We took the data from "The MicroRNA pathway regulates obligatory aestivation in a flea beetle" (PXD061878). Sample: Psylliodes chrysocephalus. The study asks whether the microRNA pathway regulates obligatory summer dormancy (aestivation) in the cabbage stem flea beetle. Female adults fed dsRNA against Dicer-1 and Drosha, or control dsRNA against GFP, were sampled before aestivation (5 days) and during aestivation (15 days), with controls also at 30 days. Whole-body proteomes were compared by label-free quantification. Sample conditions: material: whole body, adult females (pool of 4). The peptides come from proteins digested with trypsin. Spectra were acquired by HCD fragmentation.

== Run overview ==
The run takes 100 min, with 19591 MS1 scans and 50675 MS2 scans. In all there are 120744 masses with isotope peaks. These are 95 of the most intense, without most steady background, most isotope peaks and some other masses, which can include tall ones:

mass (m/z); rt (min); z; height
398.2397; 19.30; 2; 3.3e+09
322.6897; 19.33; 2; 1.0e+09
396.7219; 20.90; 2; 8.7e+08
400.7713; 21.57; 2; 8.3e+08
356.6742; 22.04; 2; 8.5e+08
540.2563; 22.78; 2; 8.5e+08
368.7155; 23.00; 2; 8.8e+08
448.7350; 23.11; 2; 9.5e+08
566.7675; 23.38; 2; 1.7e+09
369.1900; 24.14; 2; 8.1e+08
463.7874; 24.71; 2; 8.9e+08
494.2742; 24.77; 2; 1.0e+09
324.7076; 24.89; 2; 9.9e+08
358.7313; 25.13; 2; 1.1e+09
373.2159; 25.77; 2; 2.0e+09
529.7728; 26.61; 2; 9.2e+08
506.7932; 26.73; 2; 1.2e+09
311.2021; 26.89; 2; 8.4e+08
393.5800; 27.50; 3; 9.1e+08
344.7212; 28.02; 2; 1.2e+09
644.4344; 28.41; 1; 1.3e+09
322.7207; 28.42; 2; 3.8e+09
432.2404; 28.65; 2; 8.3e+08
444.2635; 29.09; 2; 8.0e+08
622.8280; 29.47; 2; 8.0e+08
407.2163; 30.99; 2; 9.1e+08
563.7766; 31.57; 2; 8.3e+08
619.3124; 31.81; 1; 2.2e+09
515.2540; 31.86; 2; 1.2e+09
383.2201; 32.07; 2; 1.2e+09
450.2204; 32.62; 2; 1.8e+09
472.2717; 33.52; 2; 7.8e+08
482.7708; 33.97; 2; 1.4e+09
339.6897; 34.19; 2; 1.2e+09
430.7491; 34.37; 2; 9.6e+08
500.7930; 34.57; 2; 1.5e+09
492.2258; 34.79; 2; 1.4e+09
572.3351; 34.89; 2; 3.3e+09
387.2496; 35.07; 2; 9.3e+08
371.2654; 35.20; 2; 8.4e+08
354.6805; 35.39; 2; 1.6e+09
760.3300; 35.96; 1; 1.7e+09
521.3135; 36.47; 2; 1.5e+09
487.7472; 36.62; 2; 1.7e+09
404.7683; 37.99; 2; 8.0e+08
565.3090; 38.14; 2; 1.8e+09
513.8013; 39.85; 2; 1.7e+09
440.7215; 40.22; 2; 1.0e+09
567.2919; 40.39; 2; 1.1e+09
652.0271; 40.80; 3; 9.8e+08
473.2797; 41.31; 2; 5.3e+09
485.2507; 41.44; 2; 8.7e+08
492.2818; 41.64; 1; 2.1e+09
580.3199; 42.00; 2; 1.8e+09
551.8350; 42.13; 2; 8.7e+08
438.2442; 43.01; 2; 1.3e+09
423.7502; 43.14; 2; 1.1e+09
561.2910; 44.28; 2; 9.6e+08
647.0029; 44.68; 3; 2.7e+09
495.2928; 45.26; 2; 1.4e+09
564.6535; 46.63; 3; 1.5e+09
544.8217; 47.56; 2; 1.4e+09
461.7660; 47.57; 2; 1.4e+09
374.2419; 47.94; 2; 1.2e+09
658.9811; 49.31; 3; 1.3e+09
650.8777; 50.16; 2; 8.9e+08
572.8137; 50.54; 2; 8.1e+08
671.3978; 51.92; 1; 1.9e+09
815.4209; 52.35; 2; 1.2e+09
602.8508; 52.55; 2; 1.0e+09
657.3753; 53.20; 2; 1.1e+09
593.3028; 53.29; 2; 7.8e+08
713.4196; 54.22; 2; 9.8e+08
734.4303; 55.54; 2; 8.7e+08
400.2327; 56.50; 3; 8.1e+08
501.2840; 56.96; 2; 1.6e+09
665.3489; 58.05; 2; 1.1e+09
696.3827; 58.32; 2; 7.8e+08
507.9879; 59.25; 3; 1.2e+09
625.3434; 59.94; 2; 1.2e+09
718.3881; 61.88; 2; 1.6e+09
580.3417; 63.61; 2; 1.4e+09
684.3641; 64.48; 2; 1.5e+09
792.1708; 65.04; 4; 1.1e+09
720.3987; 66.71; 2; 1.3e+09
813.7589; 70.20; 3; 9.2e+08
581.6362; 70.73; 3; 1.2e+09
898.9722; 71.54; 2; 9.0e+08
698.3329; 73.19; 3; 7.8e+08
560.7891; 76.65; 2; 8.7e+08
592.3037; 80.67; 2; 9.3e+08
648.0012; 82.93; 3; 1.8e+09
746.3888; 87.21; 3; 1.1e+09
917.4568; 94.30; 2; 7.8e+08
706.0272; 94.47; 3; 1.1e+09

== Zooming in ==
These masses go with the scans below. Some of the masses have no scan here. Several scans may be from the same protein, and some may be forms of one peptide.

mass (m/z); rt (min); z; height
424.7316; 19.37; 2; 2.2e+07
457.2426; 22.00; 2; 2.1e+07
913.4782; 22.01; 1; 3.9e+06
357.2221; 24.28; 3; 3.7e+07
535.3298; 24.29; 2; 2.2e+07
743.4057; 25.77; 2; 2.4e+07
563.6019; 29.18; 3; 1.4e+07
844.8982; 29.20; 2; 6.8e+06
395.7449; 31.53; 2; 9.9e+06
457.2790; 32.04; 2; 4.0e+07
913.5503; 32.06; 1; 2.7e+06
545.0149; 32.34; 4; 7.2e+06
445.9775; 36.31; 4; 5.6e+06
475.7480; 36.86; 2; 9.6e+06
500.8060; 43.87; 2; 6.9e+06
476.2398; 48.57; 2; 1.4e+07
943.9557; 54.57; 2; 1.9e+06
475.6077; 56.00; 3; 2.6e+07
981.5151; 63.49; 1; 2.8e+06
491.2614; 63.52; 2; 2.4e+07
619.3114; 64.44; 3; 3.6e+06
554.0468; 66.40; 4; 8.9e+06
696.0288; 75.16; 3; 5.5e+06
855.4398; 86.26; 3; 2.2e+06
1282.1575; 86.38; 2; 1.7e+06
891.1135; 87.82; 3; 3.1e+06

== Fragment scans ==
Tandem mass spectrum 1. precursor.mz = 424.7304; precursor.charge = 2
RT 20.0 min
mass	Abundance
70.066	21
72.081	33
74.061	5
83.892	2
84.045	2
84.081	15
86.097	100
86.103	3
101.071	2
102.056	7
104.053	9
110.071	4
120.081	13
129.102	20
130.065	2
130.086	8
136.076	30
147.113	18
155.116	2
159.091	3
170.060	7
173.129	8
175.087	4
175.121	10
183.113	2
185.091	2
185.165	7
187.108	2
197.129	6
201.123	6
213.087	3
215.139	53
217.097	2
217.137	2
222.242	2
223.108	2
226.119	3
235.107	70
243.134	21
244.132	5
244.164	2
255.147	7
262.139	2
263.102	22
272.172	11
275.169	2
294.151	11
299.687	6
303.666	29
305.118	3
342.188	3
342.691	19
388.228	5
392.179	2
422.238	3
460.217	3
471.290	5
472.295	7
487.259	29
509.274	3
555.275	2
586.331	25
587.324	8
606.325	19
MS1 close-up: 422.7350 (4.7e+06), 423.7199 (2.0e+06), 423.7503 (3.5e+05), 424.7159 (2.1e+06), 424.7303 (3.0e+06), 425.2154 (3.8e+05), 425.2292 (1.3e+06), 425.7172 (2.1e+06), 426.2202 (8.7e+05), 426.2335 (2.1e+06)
Candidates, best first:
  LEPSFQK 0.75
  another sequence or form 0.25
Fragment assignments:
- 147.113: y1 +K
- 275.169: y2 +Q
- 422.238: y3 +F
- 509.274: y4 +S
- 606.325: y5 +P
- 303.666: y5 2+
- 243.134: b2 +LE
- 129.102: y1-H2O
- 130.086: y1-NH3
- 215.139: a2
- 460.217: int PSFQ
- 70.066: imm P
- 84.045: imm E-H2O
- 84.081: imm K-NH3
- 86.097: imm L/I
- 101.071: imm Q
- 102.056: imm E
- 120.081: imm F

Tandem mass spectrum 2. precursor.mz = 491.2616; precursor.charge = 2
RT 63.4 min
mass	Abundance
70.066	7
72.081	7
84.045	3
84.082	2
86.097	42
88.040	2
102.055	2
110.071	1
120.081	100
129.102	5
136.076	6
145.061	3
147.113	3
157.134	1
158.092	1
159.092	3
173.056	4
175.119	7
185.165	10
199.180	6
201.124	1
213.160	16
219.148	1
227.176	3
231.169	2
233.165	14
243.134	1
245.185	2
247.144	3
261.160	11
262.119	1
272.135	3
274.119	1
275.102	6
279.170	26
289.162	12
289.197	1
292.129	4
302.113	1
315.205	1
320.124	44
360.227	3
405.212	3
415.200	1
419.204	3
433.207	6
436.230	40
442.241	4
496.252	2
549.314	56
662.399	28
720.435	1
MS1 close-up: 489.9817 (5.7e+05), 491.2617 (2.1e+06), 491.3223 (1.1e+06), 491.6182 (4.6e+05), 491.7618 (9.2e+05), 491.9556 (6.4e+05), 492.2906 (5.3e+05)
Candidates, best first:
  DGFIIFGGR 0.99
Fragment assignments:
- 175.119: y1 +R
- 289.162: y3 +GG
- 436.230: y4 +F
- 549.314: y5 +I
- 662.399: y6 +I
- 173.056: b2 +DG
- 320.124: b3 +F
- 433.207: b4 +I
- 158.092: y1-NH3
- 272.135: y3-NH3
- 419.204: y4-NH3
- 302.113: b3-H2O
- 415.200: b4-H2O
- 88.040: a1
- 145.061: a2
- 292.129: a3
- 405.212: a4
- 199.180: int II-CO
- 227.176: int II
- 233.165: int FI-CO
- 261.160: int FI
- 262.119: int FGG
- 86.097: imm L/I
- 120.081: imm F

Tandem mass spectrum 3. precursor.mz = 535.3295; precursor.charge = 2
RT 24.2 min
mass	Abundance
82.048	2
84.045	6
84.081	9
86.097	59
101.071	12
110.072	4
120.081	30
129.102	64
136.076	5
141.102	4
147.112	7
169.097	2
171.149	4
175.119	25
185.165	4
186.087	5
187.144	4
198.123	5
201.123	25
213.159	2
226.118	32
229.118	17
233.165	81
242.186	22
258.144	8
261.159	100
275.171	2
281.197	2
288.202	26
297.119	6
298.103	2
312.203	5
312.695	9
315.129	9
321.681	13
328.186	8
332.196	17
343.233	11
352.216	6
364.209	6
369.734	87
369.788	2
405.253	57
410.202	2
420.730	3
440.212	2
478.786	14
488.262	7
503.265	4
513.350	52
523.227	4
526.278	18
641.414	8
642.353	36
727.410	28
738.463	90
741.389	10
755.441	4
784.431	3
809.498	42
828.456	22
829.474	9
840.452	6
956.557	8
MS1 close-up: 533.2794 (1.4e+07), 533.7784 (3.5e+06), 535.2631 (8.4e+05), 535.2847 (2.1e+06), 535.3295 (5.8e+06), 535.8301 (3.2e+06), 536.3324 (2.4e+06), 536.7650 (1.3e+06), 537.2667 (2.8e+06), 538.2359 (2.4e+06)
Candidates, best first:
  LFAPQPLKR 0.98
Fragment assignments:
- 175.119: y1 +R
- 513.350: y4 +PLK
- 641.414: y5 +Q
- 738.463: y6 +P
- 369.734: y6 2+
- 809.498: y7 +A
- 405.253: y7 2+
- 478.786: y8 2+ +F
- 261.159: b2 +LF
- 332.196: b3 +A
- 312.695: y5-NH3 2+
- 233.165: a2
- 141.102: int AP-CO
- 169.097: int AP
- 198.123: int PQ-CO
- 226.118: int PQ
- 242.186: int LK
- 84.045: imm Q-NH3
- 84.081: imm K-NH3
- 86.097: imm L/I
- 101.071: imm Q
- 120.081: imm F

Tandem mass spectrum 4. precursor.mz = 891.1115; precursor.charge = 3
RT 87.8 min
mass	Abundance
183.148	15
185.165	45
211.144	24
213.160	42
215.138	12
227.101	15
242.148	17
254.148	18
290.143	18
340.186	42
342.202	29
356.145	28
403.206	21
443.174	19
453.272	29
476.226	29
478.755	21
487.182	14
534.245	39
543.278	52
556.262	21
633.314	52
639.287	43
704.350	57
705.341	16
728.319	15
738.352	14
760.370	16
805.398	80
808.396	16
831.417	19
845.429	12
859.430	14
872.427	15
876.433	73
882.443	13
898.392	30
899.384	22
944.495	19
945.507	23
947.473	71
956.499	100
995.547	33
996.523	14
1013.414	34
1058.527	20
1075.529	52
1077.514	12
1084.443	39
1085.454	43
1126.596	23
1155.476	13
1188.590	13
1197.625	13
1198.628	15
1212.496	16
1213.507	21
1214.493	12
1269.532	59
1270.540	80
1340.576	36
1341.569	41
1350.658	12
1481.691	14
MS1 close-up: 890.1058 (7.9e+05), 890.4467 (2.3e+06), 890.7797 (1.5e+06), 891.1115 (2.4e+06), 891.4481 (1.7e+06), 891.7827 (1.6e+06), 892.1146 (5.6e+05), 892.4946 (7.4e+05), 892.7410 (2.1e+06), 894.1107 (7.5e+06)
Candidates, best first: none found

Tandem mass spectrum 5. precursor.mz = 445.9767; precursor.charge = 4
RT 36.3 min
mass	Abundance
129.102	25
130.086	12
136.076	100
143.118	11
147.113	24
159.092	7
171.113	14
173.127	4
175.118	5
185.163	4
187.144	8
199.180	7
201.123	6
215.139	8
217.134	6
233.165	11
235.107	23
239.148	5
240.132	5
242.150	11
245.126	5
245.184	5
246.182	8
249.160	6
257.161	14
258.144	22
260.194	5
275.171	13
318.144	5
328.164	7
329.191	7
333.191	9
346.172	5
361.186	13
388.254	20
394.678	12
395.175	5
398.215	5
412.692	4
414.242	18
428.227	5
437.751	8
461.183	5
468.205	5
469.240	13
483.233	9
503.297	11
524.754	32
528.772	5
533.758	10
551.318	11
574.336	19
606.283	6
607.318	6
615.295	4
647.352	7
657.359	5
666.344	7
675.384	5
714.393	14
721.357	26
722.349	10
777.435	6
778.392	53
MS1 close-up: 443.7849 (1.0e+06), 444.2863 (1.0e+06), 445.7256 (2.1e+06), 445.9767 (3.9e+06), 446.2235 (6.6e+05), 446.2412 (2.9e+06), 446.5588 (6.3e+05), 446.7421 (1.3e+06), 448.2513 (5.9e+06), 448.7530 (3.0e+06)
Candidates, best first:
  IFHADHPFTYYIQK with an M+1 precursor 0.99
Fragment assignments:
- 147.113: y1 +K
- 275.171: y2 +Q
- 388.254: y3 +I
- 551.318: y4 +Y
- 398.215: b3 +IFH
- 483.233: b8 2+
- 533.758: b9 2+ +T
- 615.295: b10 2+ +Y
- 129.102: y1-H2O
- 130.086: y1-NH3
- 257.161: y2-H2O
- 258.144: y2-NH3
- 524.754: b9-H2O 2+
- 606.283: b10-H2O 2+
- 233.165: a2
- 136.076: imm Y

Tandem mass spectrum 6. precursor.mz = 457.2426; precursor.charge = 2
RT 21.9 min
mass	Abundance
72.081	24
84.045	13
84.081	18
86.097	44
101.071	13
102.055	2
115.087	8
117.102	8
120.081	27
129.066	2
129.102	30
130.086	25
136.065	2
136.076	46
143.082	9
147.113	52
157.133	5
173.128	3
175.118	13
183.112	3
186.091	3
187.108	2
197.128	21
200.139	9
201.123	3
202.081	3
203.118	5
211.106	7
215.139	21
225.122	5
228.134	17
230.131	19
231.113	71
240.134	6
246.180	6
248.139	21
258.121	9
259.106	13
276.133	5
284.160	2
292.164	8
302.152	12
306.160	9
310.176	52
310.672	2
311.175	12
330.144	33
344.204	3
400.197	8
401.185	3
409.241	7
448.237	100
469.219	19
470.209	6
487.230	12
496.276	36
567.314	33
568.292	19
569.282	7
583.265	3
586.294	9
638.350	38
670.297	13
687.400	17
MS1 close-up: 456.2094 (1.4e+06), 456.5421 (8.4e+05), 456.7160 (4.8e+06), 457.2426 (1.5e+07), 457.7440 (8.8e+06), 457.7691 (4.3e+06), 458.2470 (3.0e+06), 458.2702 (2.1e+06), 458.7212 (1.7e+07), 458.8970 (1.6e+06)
Candidates, best first:
  QFAASVYK 0.99
Fragment assignments:
- 147.113: y1 +K
- 310.176: y2 +Y
- 409.241: y3 +V
- 496.276: y4 +S
- 567.314: y5 +A
- 284.160: y5 2+
- 638.350: y6 +A
- 276.133: b2 +QF
- 129.102: y1-H2O
- 130.086: y1-NH3
- 292.164: y2-H2O
- 310.672: y6-H2O 2+
- 258.121: b2-H2O
- 259.106: b2-NH3
- 330.144: b3-NH3
- 400.197: b4-H2O
- 401.185: b4-NH3
- 487.230: b5-H2O
- 586.294: b6-H2O
- 101.071: a1
- 248.139: a2
- 448.237: parent-H2O 2+
- 115.087: int AA-CO
- 143.082: int AA
- 187.108: int SV
- 72.081: imm V
- 84.045: imm Q-NH3
- 84.081: imm K-NH3
- 120.081: imm F
- 136.076: imm Y

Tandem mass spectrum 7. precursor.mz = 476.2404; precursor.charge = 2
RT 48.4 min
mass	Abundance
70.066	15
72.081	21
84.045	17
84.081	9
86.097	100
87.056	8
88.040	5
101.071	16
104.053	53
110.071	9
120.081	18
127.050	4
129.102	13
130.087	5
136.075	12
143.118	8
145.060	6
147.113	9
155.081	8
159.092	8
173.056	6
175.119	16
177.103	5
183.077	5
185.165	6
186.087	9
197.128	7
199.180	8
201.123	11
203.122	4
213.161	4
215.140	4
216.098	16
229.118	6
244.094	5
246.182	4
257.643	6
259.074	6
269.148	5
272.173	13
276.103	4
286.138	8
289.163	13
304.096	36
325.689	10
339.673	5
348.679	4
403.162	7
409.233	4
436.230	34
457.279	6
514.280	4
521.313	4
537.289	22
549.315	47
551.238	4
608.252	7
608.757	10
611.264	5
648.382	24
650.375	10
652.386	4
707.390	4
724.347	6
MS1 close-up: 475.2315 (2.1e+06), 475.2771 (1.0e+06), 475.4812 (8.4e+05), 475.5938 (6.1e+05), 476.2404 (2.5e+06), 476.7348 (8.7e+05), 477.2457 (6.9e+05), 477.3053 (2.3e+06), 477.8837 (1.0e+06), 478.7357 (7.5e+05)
Candidates, best first:
  N[Deamidated]GMVLFGGR 0.98
Fragment assignments:
- 175.119: y1 +R
- 289.163: y3 +GG
- 436.230: y4 +F
- 549.315: y5 +L
- 648.382: y6 +V
- 173.056: b2 +N[Deamidated]G
- 304.096: b3 +M
- 403.162: b4 +V
- 88.040: a1
- 145.060: a2
- 276.103: a3
- 185.165: int VL-CO
- 213.161: int VL
- 72.081: imm V
- 86.097: imm L/I
- 104.053: imm M
- 120.081: imm F

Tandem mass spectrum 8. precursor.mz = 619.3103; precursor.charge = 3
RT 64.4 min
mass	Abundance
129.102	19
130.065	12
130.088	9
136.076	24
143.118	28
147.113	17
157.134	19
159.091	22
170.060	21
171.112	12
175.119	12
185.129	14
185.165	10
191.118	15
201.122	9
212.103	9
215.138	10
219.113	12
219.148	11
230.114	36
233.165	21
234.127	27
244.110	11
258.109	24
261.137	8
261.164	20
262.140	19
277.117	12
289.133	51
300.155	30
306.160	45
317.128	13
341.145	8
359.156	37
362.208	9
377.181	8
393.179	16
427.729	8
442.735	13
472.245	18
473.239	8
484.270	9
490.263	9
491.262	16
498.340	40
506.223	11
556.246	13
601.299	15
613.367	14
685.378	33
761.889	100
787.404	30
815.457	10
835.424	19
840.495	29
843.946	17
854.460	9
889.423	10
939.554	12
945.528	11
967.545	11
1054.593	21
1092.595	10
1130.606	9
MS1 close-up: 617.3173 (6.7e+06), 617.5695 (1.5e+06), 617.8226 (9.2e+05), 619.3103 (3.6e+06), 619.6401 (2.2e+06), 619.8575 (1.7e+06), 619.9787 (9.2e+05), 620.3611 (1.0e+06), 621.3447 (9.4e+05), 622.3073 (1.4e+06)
Candidates, best first:
  WFPIREPFNLYMDK 0.90
Fragment assignments:
- 147.113: y1 +K
- 262.140: y2 +D
- 393.179: y3 +M
- 556.246: y4 +Y
- 761.889: y12 2+
- 835.424: y13 2+ +F
- 129.102: y1-H2O
- 130.088: y1-NH3
- 306.160: a2
- 136.076: imm Y
- 159.091: imm W

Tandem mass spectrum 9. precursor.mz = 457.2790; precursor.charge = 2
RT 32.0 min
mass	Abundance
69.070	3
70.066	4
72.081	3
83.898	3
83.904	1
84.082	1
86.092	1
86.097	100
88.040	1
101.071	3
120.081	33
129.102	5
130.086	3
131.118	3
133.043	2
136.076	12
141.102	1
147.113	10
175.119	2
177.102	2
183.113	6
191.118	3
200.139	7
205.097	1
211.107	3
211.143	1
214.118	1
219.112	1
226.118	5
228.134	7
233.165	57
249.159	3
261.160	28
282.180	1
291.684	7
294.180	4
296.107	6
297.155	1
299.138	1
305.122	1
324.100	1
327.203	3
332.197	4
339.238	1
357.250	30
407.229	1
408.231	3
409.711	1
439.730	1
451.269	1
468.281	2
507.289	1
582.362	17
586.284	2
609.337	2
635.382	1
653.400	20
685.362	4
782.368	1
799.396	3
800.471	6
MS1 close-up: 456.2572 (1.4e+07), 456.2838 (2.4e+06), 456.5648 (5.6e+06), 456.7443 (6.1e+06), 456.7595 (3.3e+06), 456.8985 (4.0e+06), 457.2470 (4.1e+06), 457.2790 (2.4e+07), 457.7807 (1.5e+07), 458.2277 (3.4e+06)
Against scan 3, this peptide measures about 156.10 Da lighter. Shared peaks include that scan's b2 and b3. Moved by the same mass, divided by the ion's charge: that scan's y4 to 357.250 (y3 here), y6 to 582.362 (y5 here), y6 2+ to 291.684 (y5 2+ here), y7 to 653.400 (y6 here), y7 2+ to 327.203 (y6 2+ here).
Candidates, best first:
  LFAPQPLK 0.99
Fragment assignments:
- 147.113: y1 +K
- 357.250: y3 +PL
- 582.362: y5 +PQ
- 291.684: y5 2+
- 653.400: y6 +A
- 327.203: y6 2+
- 800.471: y7 +F
- 261.160: b2 +LF
- 332.197: b3 +A
- 129.102: y1-H2O
- 130.086: y1-NH3
- 339.238: y3-H2O
- 468.281: y4-NH3
- 233.165: a2
- 191.118: int FA-CO
- 211.143: int PL
- 219.112: int FA
- 226.118: int PQ
- 297.155: int APQ
- 70.066: imm P
- 84.082: imm K-NH3
- 86.097: imm L/I
- 101.071: imm Q
- 120.081: imm F

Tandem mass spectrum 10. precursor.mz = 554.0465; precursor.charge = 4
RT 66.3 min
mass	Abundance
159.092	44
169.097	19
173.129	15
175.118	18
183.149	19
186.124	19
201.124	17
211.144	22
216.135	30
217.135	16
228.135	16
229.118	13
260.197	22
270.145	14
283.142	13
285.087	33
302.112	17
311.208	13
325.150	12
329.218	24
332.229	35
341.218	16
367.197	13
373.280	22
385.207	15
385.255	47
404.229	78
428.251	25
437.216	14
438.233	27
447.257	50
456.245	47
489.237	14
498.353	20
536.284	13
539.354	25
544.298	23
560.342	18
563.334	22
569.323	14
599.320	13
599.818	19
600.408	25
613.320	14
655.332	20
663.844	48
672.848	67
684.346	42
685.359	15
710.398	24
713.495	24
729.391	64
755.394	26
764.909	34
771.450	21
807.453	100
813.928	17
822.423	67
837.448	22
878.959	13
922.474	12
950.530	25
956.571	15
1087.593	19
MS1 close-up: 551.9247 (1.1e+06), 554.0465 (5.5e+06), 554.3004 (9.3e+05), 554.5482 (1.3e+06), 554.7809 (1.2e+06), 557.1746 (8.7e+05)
Candidates, best first:
  APSSLLDALEQHLNYLDGKK with an M+1 precursor 0.99
Fragment assignments:
- 332.229: y3 +GKK
- 447.257: y4 +D
- 560.342: y5 +L
- 837.448: y7 +NY
- 950.530: y8 +L
- 1087.593: y9 +H
- 544.298: y9 2+
- 672.848: y11 2+ +EQ
- 729.391: y12 2+ +L
- 764.909: y13 2+ +A
- 822.423: y14 2+ +D
- 878.959: y15 2+ +L
- 169.097: b2 +AP
- 456.245: b5 +SSL
- 569.323: b6 +L
- 755.394: b8 +DA
- 599.320: y10-H2O 2+
- 599.818: y10-NH3 2+
- 663.844: y11-H2O 2+
- 325.150: b4-H2O
- 438.233: b5-H2O
- 228.135: a3
- 428.251: a5
- 173.129: int SL-CO
- 186.124: int GK
- 201.124: int SL
- 229.118: int LD
- 385.207: int PSSL
- 613.320: int PSSLLD

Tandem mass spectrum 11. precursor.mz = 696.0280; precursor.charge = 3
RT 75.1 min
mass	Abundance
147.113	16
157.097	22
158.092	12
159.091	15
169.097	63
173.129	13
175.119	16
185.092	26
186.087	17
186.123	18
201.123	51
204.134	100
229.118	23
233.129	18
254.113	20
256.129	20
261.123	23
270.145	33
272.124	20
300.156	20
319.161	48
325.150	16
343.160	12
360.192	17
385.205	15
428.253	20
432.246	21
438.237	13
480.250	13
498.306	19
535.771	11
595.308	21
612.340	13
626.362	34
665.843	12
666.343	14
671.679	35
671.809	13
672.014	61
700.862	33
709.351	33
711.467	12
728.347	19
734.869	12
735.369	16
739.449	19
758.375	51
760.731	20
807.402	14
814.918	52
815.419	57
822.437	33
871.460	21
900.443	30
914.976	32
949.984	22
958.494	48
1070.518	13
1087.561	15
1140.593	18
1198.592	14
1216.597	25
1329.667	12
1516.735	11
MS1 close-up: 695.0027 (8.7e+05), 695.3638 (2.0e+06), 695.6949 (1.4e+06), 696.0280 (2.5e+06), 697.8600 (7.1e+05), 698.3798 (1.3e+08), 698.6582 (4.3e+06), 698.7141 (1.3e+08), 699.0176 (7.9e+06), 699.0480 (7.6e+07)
Candidates, best first:
  APSSLLDALEQHLNYLDGK with an M+2 precursor 0.99
Fragment assignments:
- 147.113: y1 +K
- 204.134: y2 +G
- 319.161: y3 +D
- 432.246: y4 +L
- 595.308: y5 +Y
- 709.351: y6 +N
- 822.437: y7 +L
- 480.250: y8 2+ +H
- 1087.561: y9 +Q
- 1216.597: y10 +E
- 700.862: y12 2+ +AL
- 758.375: y13 2+ +D
- 814.918: y14 2+ +L
- 871.460: y15 2+ +L
- 914.976: y16 2+ +S
- 958.494: y17 2+ +S
- 671.679: y18 3+ +P
- 169.097: b2 +AP
- 256.129: b3 +S
- 343.160: b4 +S
- 186.123: y2-H2O
- 1070.518: y9-NH3
- 535.771: y9-NH3 2+
- 1198.592: y10-H2O
- 949.984: y17-NH3 2+
- 325.150: b4-H2O
- 438.237: b5-H2O
- 666.343: b7-H2O
- 157.097: int PS-CO
- 173.129: int SL-CO
- 185.092: int PS
- 201.123: int SL
- 229.118: int LD
- 254.113: int PSS-H2O
- 272.124: int PSS
- 300.156: int LDA
- 385.205: int PSSL
- 672.014: y18 3+ isotope
- 815.419: y14 2+ isotope

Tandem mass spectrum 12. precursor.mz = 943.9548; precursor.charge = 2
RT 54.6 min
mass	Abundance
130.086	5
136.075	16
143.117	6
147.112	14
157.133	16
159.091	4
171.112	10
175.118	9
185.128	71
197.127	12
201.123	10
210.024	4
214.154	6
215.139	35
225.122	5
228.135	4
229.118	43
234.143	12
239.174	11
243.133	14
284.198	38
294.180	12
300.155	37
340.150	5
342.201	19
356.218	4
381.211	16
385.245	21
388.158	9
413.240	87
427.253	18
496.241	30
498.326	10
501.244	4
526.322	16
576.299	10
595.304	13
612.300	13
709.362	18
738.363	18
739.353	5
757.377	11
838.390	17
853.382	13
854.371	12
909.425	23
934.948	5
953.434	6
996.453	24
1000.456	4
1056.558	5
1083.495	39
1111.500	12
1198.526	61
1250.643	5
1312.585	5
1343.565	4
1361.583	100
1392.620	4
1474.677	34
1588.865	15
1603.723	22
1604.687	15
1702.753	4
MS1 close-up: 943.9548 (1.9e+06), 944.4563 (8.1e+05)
Candidates, best first:
  IAVEIYDSSAENVDFSK 0.99
Fragment assignments:
- 147.112: y1 +K
- 234.143: y2 +S
- 381.211: y3 +F
- 496.241: y4 +D
- 595.304: y5 +V
- 709.362: y6 +N
- 838.390: y7 +E
- 909.425: y8 +A
- 996.453: y9 +S
- 1083.495: y10 +S
- 1198.526: y11 +D
- 1361.583: y12 +Y
- 1474.677: y13 +I
- 1603.723: y14 +E
- 1702.753: y15 +V
- 185.128: b2 +IA
- 284.198: b3 +V
- 413.240: b4 +E
- 526.322: b5 +I
- 130.086: y1-NH3
- 1343.565: y12-H2O
- 157.133: a2
- 385.245: a4
- 498.326: a5
- 934.948: parent-H2O 2+
- 143.117: int AV-CO
- 171.112: int AV
- 201.123: int VE-CO
- 215.139: int EI-CO
- 225.122: int EI-H2O
- 229.118: int VE
- 243.133: int EI
- 300.155: int AVE
- 342.201: int VEI
- 136.075: imm Y

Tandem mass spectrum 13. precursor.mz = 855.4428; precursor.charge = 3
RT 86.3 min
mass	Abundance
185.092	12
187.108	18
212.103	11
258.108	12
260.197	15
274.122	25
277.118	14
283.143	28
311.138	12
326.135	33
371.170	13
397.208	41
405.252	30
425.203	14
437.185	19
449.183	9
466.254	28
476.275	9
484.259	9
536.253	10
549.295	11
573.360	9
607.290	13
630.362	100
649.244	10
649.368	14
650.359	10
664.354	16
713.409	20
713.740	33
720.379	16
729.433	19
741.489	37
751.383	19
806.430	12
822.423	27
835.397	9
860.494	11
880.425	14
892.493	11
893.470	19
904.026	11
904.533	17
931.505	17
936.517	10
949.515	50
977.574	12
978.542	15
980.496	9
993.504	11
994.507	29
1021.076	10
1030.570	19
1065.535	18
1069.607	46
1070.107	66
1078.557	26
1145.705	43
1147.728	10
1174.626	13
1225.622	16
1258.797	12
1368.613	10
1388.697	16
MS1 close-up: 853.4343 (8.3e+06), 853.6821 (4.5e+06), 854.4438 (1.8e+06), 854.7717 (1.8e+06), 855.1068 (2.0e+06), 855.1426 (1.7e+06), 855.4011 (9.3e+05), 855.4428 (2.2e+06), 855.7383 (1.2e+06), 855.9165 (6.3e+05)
Candidates, best first:
  GSPPPIPFPNAVYFEGYVPSWLK with an M+2 precursor 0.90
Fragment assignments:
- 260.197: y2 +LK
- 630.362: y5 +PSW
- 729.433: y6 +V
- 892.493: y7 +Y
- 949.515: y8 +G
- 1078.557: y9 +E
- 1225.622: y10 +F
- 1388.697: y11 +Y
- 1174.626: b12
- 931.505: y8-H2O
- 466.254: y8-H2O 2+
- 283.143: int PNA
- 371.170: int PSW
- 405.252: int PPPI
- 484.259: int PSWL
- 649.368: int PPPIPF

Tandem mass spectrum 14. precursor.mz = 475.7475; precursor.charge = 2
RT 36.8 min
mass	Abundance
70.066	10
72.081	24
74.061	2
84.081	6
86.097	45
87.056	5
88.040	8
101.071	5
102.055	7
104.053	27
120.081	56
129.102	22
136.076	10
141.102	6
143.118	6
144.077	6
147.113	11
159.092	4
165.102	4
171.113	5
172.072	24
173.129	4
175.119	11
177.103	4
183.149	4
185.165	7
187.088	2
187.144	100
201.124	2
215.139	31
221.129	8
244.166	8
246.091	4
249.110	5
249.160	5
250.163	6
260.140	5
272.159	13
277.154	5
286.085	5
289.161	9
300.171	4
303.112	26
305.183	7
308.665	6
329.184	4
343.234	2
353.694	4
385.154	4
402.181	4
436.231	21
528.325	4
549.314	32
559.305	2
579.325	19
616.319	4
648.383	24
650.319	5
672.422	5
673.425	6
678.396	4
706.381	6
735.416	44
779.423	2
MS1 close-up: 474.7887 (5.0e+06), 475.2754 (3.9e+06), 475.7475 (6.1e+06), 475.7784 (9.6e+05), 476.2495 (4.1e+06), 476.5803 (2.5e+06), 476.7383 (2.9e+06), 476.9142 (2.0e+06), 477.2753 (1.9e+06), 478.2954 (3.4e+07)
Relative to scan 7, this peptide measures about 0.99 Da lighter. Shared peaks include scan 7's y1, y3, y4, y5 and y6. Shifted by that mass: scan 7's b2 to 172.072, b3 to 303.112, b4 to 402.181.
Candidates, best first:
  NGMVLFGGR 0.99
Fragment assignments:
- 175.119: y1 +R
- 289.161: y3 +GG
- 436.231: y4 +F
- 549.314: y5 +L
- 648.383: y6 +V
- 779.423: y7 +M
- 172.072: b2 +NG
- 303.112: b3 +M
- 402.181: b4 +V
- 286.085: b3-NH3
- 385.154: b4-NH3
- 87.056: a1
- 144.077: a2
- 72.081: imm V
- 86.097: imm L/I
- 104.053: imm M
- 120.081: imm F

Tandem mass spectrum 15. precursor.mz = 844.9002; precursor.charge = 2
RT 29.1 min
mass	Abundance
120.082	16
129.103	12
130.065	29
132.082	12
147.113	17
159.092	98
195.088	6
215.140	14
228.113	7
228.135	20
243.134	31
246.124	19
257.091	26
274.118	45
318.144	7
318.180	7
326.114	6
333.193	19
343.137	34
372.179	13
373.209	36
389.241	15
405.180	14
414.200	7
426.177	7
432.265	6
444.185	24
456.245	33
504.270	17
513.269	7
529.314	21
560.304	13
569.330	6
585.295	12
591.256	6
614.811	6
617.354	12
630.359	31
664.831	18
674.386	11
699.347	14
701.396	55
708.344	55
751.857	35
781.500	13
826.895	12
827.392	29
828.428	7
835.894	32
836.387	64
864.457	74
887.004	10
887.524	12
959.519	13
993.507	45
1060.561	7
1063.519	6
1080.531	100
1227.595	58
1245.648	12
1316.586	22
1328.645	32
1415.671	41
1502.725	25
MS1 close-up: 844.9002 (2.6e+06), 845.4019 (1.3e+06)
Candidates, best first:
  WSSTFSEYATRPEK 0.99
Fragment assignments:
- 147.113: y1 +K
- 373.209: y3 +PE
- 529.314: y4 +R
- 630.359: y5 +T
- 701.396: y6 +A
- 864.457: y7 +Y
- 993.507: y8 +E
- 1080.531: y9 +S
- 1227.595: y10 +F
- 1328.645: y11 +T
- 664.831: y11 2+
- 1415.671: y12 +S
- 708.344: y12 2+
- 1502.725: y13 +S
- 751.857: y13 2+
- 274.118: b2 +WS
- 1316.586: b11
- 129.103: y1-H2O
- 1063.519: y9-NH3
- 699.347: y12-H2O 2+
- 343.137: b3-H2O
- 444.185: b4-H2O
- 591.256: b5-H2O
- 246.124: a2
- 835.894: parent-H2O 2+
- 836.387: parent-NH3 2+
- 120.082: imm F
- 159.092: imm W

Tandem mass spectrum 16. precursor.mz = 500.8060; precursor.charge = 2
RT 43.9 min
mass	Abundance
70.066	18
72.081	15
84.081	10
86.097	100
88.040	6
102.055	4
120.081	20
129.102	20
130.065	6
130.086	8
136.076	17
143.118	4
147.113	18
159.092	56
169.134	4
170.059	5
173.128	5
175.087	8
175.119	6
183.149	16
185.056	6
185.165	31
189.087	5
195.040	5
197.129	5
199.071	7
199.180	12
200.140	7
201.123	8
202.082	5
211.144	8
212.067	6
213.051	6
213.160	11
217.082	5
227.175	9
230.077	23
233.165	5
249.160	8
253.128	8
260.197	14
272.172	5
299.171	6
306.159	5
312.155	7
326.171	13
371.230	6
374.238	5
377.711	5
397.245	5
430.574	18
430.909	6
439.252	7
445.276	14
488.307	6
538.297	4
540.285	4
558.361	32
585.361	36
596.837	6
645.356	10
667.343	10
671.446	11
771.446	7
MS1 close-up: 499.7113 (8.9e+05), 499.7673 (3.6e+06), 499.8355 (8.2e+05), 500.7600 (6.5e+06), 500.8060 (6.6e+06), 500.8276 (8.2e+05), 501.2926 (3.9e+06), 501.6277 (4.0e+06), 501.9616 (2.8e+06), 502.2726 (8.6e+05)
Candidates, best first:
  TIDLIAINK 0.95
Fragment assignments:
- 147.113: y1 +K
- 374.238: y3 +IN
- 445.276: y4 +A
- 558.361: y5 +I
- 671.446: y6 +L
- 129.102: y1-H2O
- 130.086: y1-NH3
- 197.129: b2-H2O
- 312.155: b3-H2O
- 299.171: int AIN
- 84.081: imm K-NH3
- 86.097: imm L/I
- 88.040: imm D

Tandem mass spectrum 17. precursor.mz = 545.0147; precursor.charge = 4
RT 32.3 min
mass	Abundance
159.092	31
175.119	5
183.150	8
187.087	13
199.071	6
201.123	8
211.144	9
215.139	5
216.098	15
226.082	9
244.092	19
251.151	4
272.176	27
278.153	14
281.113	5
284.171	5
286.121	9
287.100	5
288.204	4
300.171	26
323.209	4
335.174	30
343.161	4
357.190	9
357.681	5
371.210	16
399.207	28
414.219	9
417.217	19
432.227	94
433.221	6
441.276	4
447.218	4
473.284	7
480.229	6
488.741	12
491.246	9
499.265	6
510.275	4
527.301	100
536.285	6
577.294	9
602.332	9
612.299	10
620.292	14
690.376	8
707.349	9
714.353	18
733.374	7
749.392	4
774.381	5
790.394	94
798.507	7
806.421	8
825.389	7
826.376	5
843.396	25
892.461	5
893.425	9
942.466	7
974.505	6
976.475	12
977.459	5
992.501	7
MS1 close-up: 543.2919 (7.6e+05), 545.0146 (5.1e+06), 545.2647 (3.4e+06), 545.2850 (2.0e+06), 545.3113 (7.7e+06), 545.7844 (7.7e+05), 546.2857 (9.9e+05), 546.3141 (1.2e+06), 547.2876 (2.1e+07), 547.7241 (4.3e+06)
Candidates, best first:
  NEVAAAHINEWVESQTNHK 0.90
Fragment assignments:
- 284.171: y2 +HK
- 499.265: y4 +TN
- 714.353: y6 +SQ
- 357.681: y6 2+
- 843.396: y7 +E
- 942.466: y8 +V
- 612.299: y16 3+
- 244.092: b2 +NE
- 343.161: b3 +V
- 806.421: b8
- 825.389: y7-H2O
- 826.376: y7-NH3
- 620.292: y10-H2O 2+
- 226.082: b2-H2O
- 216.098: a2
- 159.092: imm W

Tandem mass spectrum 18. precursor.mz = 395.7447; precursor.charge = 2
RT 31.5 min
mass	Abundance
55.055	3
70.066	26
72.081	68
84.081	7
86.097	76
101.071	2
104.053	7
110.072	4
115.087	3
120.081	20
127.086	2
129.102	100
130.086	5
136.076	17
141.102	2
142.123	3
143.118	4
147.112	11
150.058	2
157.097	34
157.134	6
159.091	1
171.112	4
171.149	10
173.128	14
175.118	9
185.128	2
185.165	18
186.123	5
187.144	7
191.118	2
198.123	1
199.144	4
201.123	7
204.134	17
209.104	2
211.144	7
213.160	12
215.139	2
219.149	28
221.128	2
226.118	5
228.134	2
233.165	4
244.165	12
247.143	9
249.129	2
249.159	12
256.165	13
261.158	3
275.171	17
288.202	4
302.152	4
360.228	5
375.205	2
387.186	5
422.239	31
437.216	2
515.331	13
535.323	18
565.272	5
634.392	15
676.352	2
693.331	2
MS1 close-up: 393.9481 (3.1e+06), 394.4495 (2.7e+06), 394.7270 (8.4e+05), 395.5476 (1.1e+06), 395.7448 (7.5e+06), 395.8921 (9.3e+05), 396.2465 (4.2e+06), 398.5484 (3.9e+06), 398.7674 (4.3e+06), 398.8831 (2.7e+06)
Candidates, best first:
  GVVLFAGK 0.99
Fragment assignments:
- 147.112: y1 +K
- 204.134: y2 +G
- 275.171: y3 +A
- 422.239: y4 +F
- 535.323: y5 +L
- 634.392: y6 +V
- 157.097: b2 +GV
- 256.165: b3 +V
- 130.086: y1-NH3
- 186.123: y2-H2O
- 129.102: a2
- 171.149: int VV-CO
- 185.165: int VL-CO
- 199.144: int VV
- 213.160: int VL
- 233.165: int LF-CO
- 261.158: int LF
- 360.228: int VLF
- 72.081: imm V
- 84.081: imm K-NH3
- 86.097: imm L/I
- 120.081: imm F

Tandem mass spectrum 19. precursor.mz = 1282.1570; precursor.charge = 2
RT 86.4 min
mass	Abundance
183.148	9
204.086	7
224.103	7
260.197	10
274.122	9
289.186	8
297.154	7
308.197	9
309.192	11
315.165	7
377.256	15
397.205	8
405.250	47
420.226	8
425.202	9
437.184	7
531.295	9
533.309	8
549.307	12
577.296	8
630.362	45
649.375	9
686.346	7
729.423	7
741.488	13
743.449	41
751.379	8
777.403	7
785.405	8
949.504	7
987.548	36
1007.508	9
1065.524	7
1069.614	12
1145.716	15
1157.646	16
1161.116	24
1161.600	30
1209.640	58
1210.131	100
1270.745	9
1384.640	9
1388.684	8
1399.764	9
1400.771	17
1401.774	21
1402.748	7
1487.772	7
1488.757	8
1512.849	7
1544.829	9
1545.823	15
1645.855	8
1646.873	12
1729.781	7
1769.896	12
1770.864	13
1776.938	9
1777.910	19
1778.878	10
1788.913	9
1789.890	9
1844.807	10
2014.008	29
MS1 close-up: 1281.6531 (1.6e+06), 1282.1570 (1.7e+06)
Candidates, best first:
  GSPPPIPFPNAVYFEGYVPSWLK with an M+1 precursor 0.99
Fragment assignments:
- 260.197: y2 +LK
- 533.309: y4 +SW
- 630.362: y5 +P
- 729.423: y6 +V
- 949.504: y8 +GY
- 1388.684: y11 +YFE
- 1487.772: y12 +V
- 1769.896: y15 +PNA
- 2014.008: y17 +PF
- 1007.508: y17 2+
- 1161.116: y20 2+ +PPI
- 1209.640: y21 2+ +P
- 549.307: b6
- 686.346: y11-NH3 2+
- 224.103: b3-H2O
- 531.295: b6-H2O
- 308.197: int PPI
- 405.250: int PPPI
- 649.375: int PPPIPF

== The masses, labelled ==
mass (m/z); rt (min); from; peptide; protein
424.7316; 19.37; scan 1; LEPSFQK (uncertain); Serpin domain-containing protein (A0A9P0GCA1), if the peptide is right
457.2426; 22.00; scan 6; QFAASVYK; Serpin domain-containing protein (A0A9P0GCA1)
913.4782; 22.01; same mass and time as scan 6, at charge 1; QFAASVYK; Serpin domain-containing protein (A0A9P0GCA1)
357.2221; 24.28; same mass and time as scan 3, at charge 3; LFAPQPLKR; Serpin domain-containing protein (A0A9P0GCA1)
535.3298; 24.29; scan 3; LFAPQPLKR; Serpin domain-containing protein (A0A9P0GCA1)
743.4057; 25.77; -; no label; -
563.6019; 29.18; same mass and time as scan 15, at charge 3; WSSTFSEYATRPEK; Serpin domain-containing protein (A0A9P0GCA1)
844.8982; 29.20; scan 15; WSSTFSEYATRPEK; Serpin domain-containing protein (A0A9P0GCA1)
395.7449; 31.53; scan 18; GVVLFAGK; a variant or close relative of Serpin domain-containing protein (A0A9P0GCA1)
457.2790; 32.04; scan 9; LFAPQPLK; Serpin domain-containing protein (A0A9P0GCA1)
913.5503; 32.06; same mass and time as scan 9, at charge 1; LFAPQPLK; Serpin domain-containing protein (A0A9P0GCA1)
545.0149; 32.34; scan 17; NEVAAAHINEWVESQTNHK; Serpin domain-containing protein (A0A9P0GCA1)
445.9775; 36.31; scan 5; IFHADHPFTYYIQK with an M+1 precursor; Serpin domain-containing protein (A0A9P0GCA1)
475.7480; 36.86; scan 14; NGMVLFGGR; Serpin domain-containing protein (A0A9P0GCA1)
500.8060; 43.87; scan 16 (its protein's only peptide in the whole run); TIDLIAINK; Uncharacterized protein (A0A9P0CX67) (rests on one peptide)
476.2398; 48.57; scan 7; N[Deamidated]GMVLFGGR; Serpin domain-containing protein (A0A9P0GCA1)
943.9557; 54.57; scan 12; IAVEIYDSSAENVDFSK; Serpin domain-containing protein (A0A9P0GCA1)
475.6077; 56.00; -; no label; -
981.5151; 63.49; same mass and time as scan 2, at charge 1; DGFIIFGGR; a variant or close relative of Serpin domain-containing protein (A0A9P0GCA1)
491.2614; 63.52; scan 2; DGFIIFGGR; a variant or close relative of Serpin domain-containing protein (A0A9P0GCA1)
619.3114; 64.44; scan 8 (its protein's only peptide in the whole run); WFPIREPFNLYMDK; Large ribosomal subunit protein mL38 (A0A9P0CBP1) (rests on one peptide)
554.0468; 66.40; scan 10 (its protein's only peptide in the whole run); APSSLLDALEQHLNYLDGKK with an M+1 precursor; ENTH domain-containing protein (A0A9P0D4A2) (rests on one peptide)
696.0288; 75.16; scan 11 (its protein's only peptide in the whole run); APSSLLDALEQHLNYLDGK with an M+2 precursor; ENTH domain-containing protein (A0A9P0D4A2) (rests on one peptide)
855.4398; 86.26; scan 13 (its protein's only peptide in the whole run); GSPPPIPFPNAVYFEGYVPSWLK with an M+2 precursor; Large ribosomal subunit protein mL38 (A0A9P0CBP1) (rests on one peptide)
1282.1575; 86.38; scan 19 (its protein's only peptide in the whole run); GSPPPIPFPNAVYFEGYVPSWLK with an M+1 precursor; Large ribosomal subunit protein mL38 (A0A9P0CBP1) (rests on one peptide)
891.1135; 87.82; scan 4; no label; -

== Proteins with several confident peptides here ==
- Scans 2, 3, 5, 6, 7, 9, 12, 14, 15, 17 and 18: 10 peptides of Serpin domain-containing protein (PSYICH_LOCUS9329, A0A9P0GCA1) or of its close relatives. Scan 1 may belong here too.
- Scans 8, 13 and 19: 2 peptides of Large ribosomal subunit protein mL38 (PSYICH_LOCUS536, A0A9P0CBP1). These scans cover residues 326-339 and 363-385 of its 404 residues.
- Scans 10 and 11: 2 peptides of ENTH domain-containing protein (PSYICH_LOCUS10321, A0A9P0D4A2). These scans cover residues 275-294 of its 637 residues.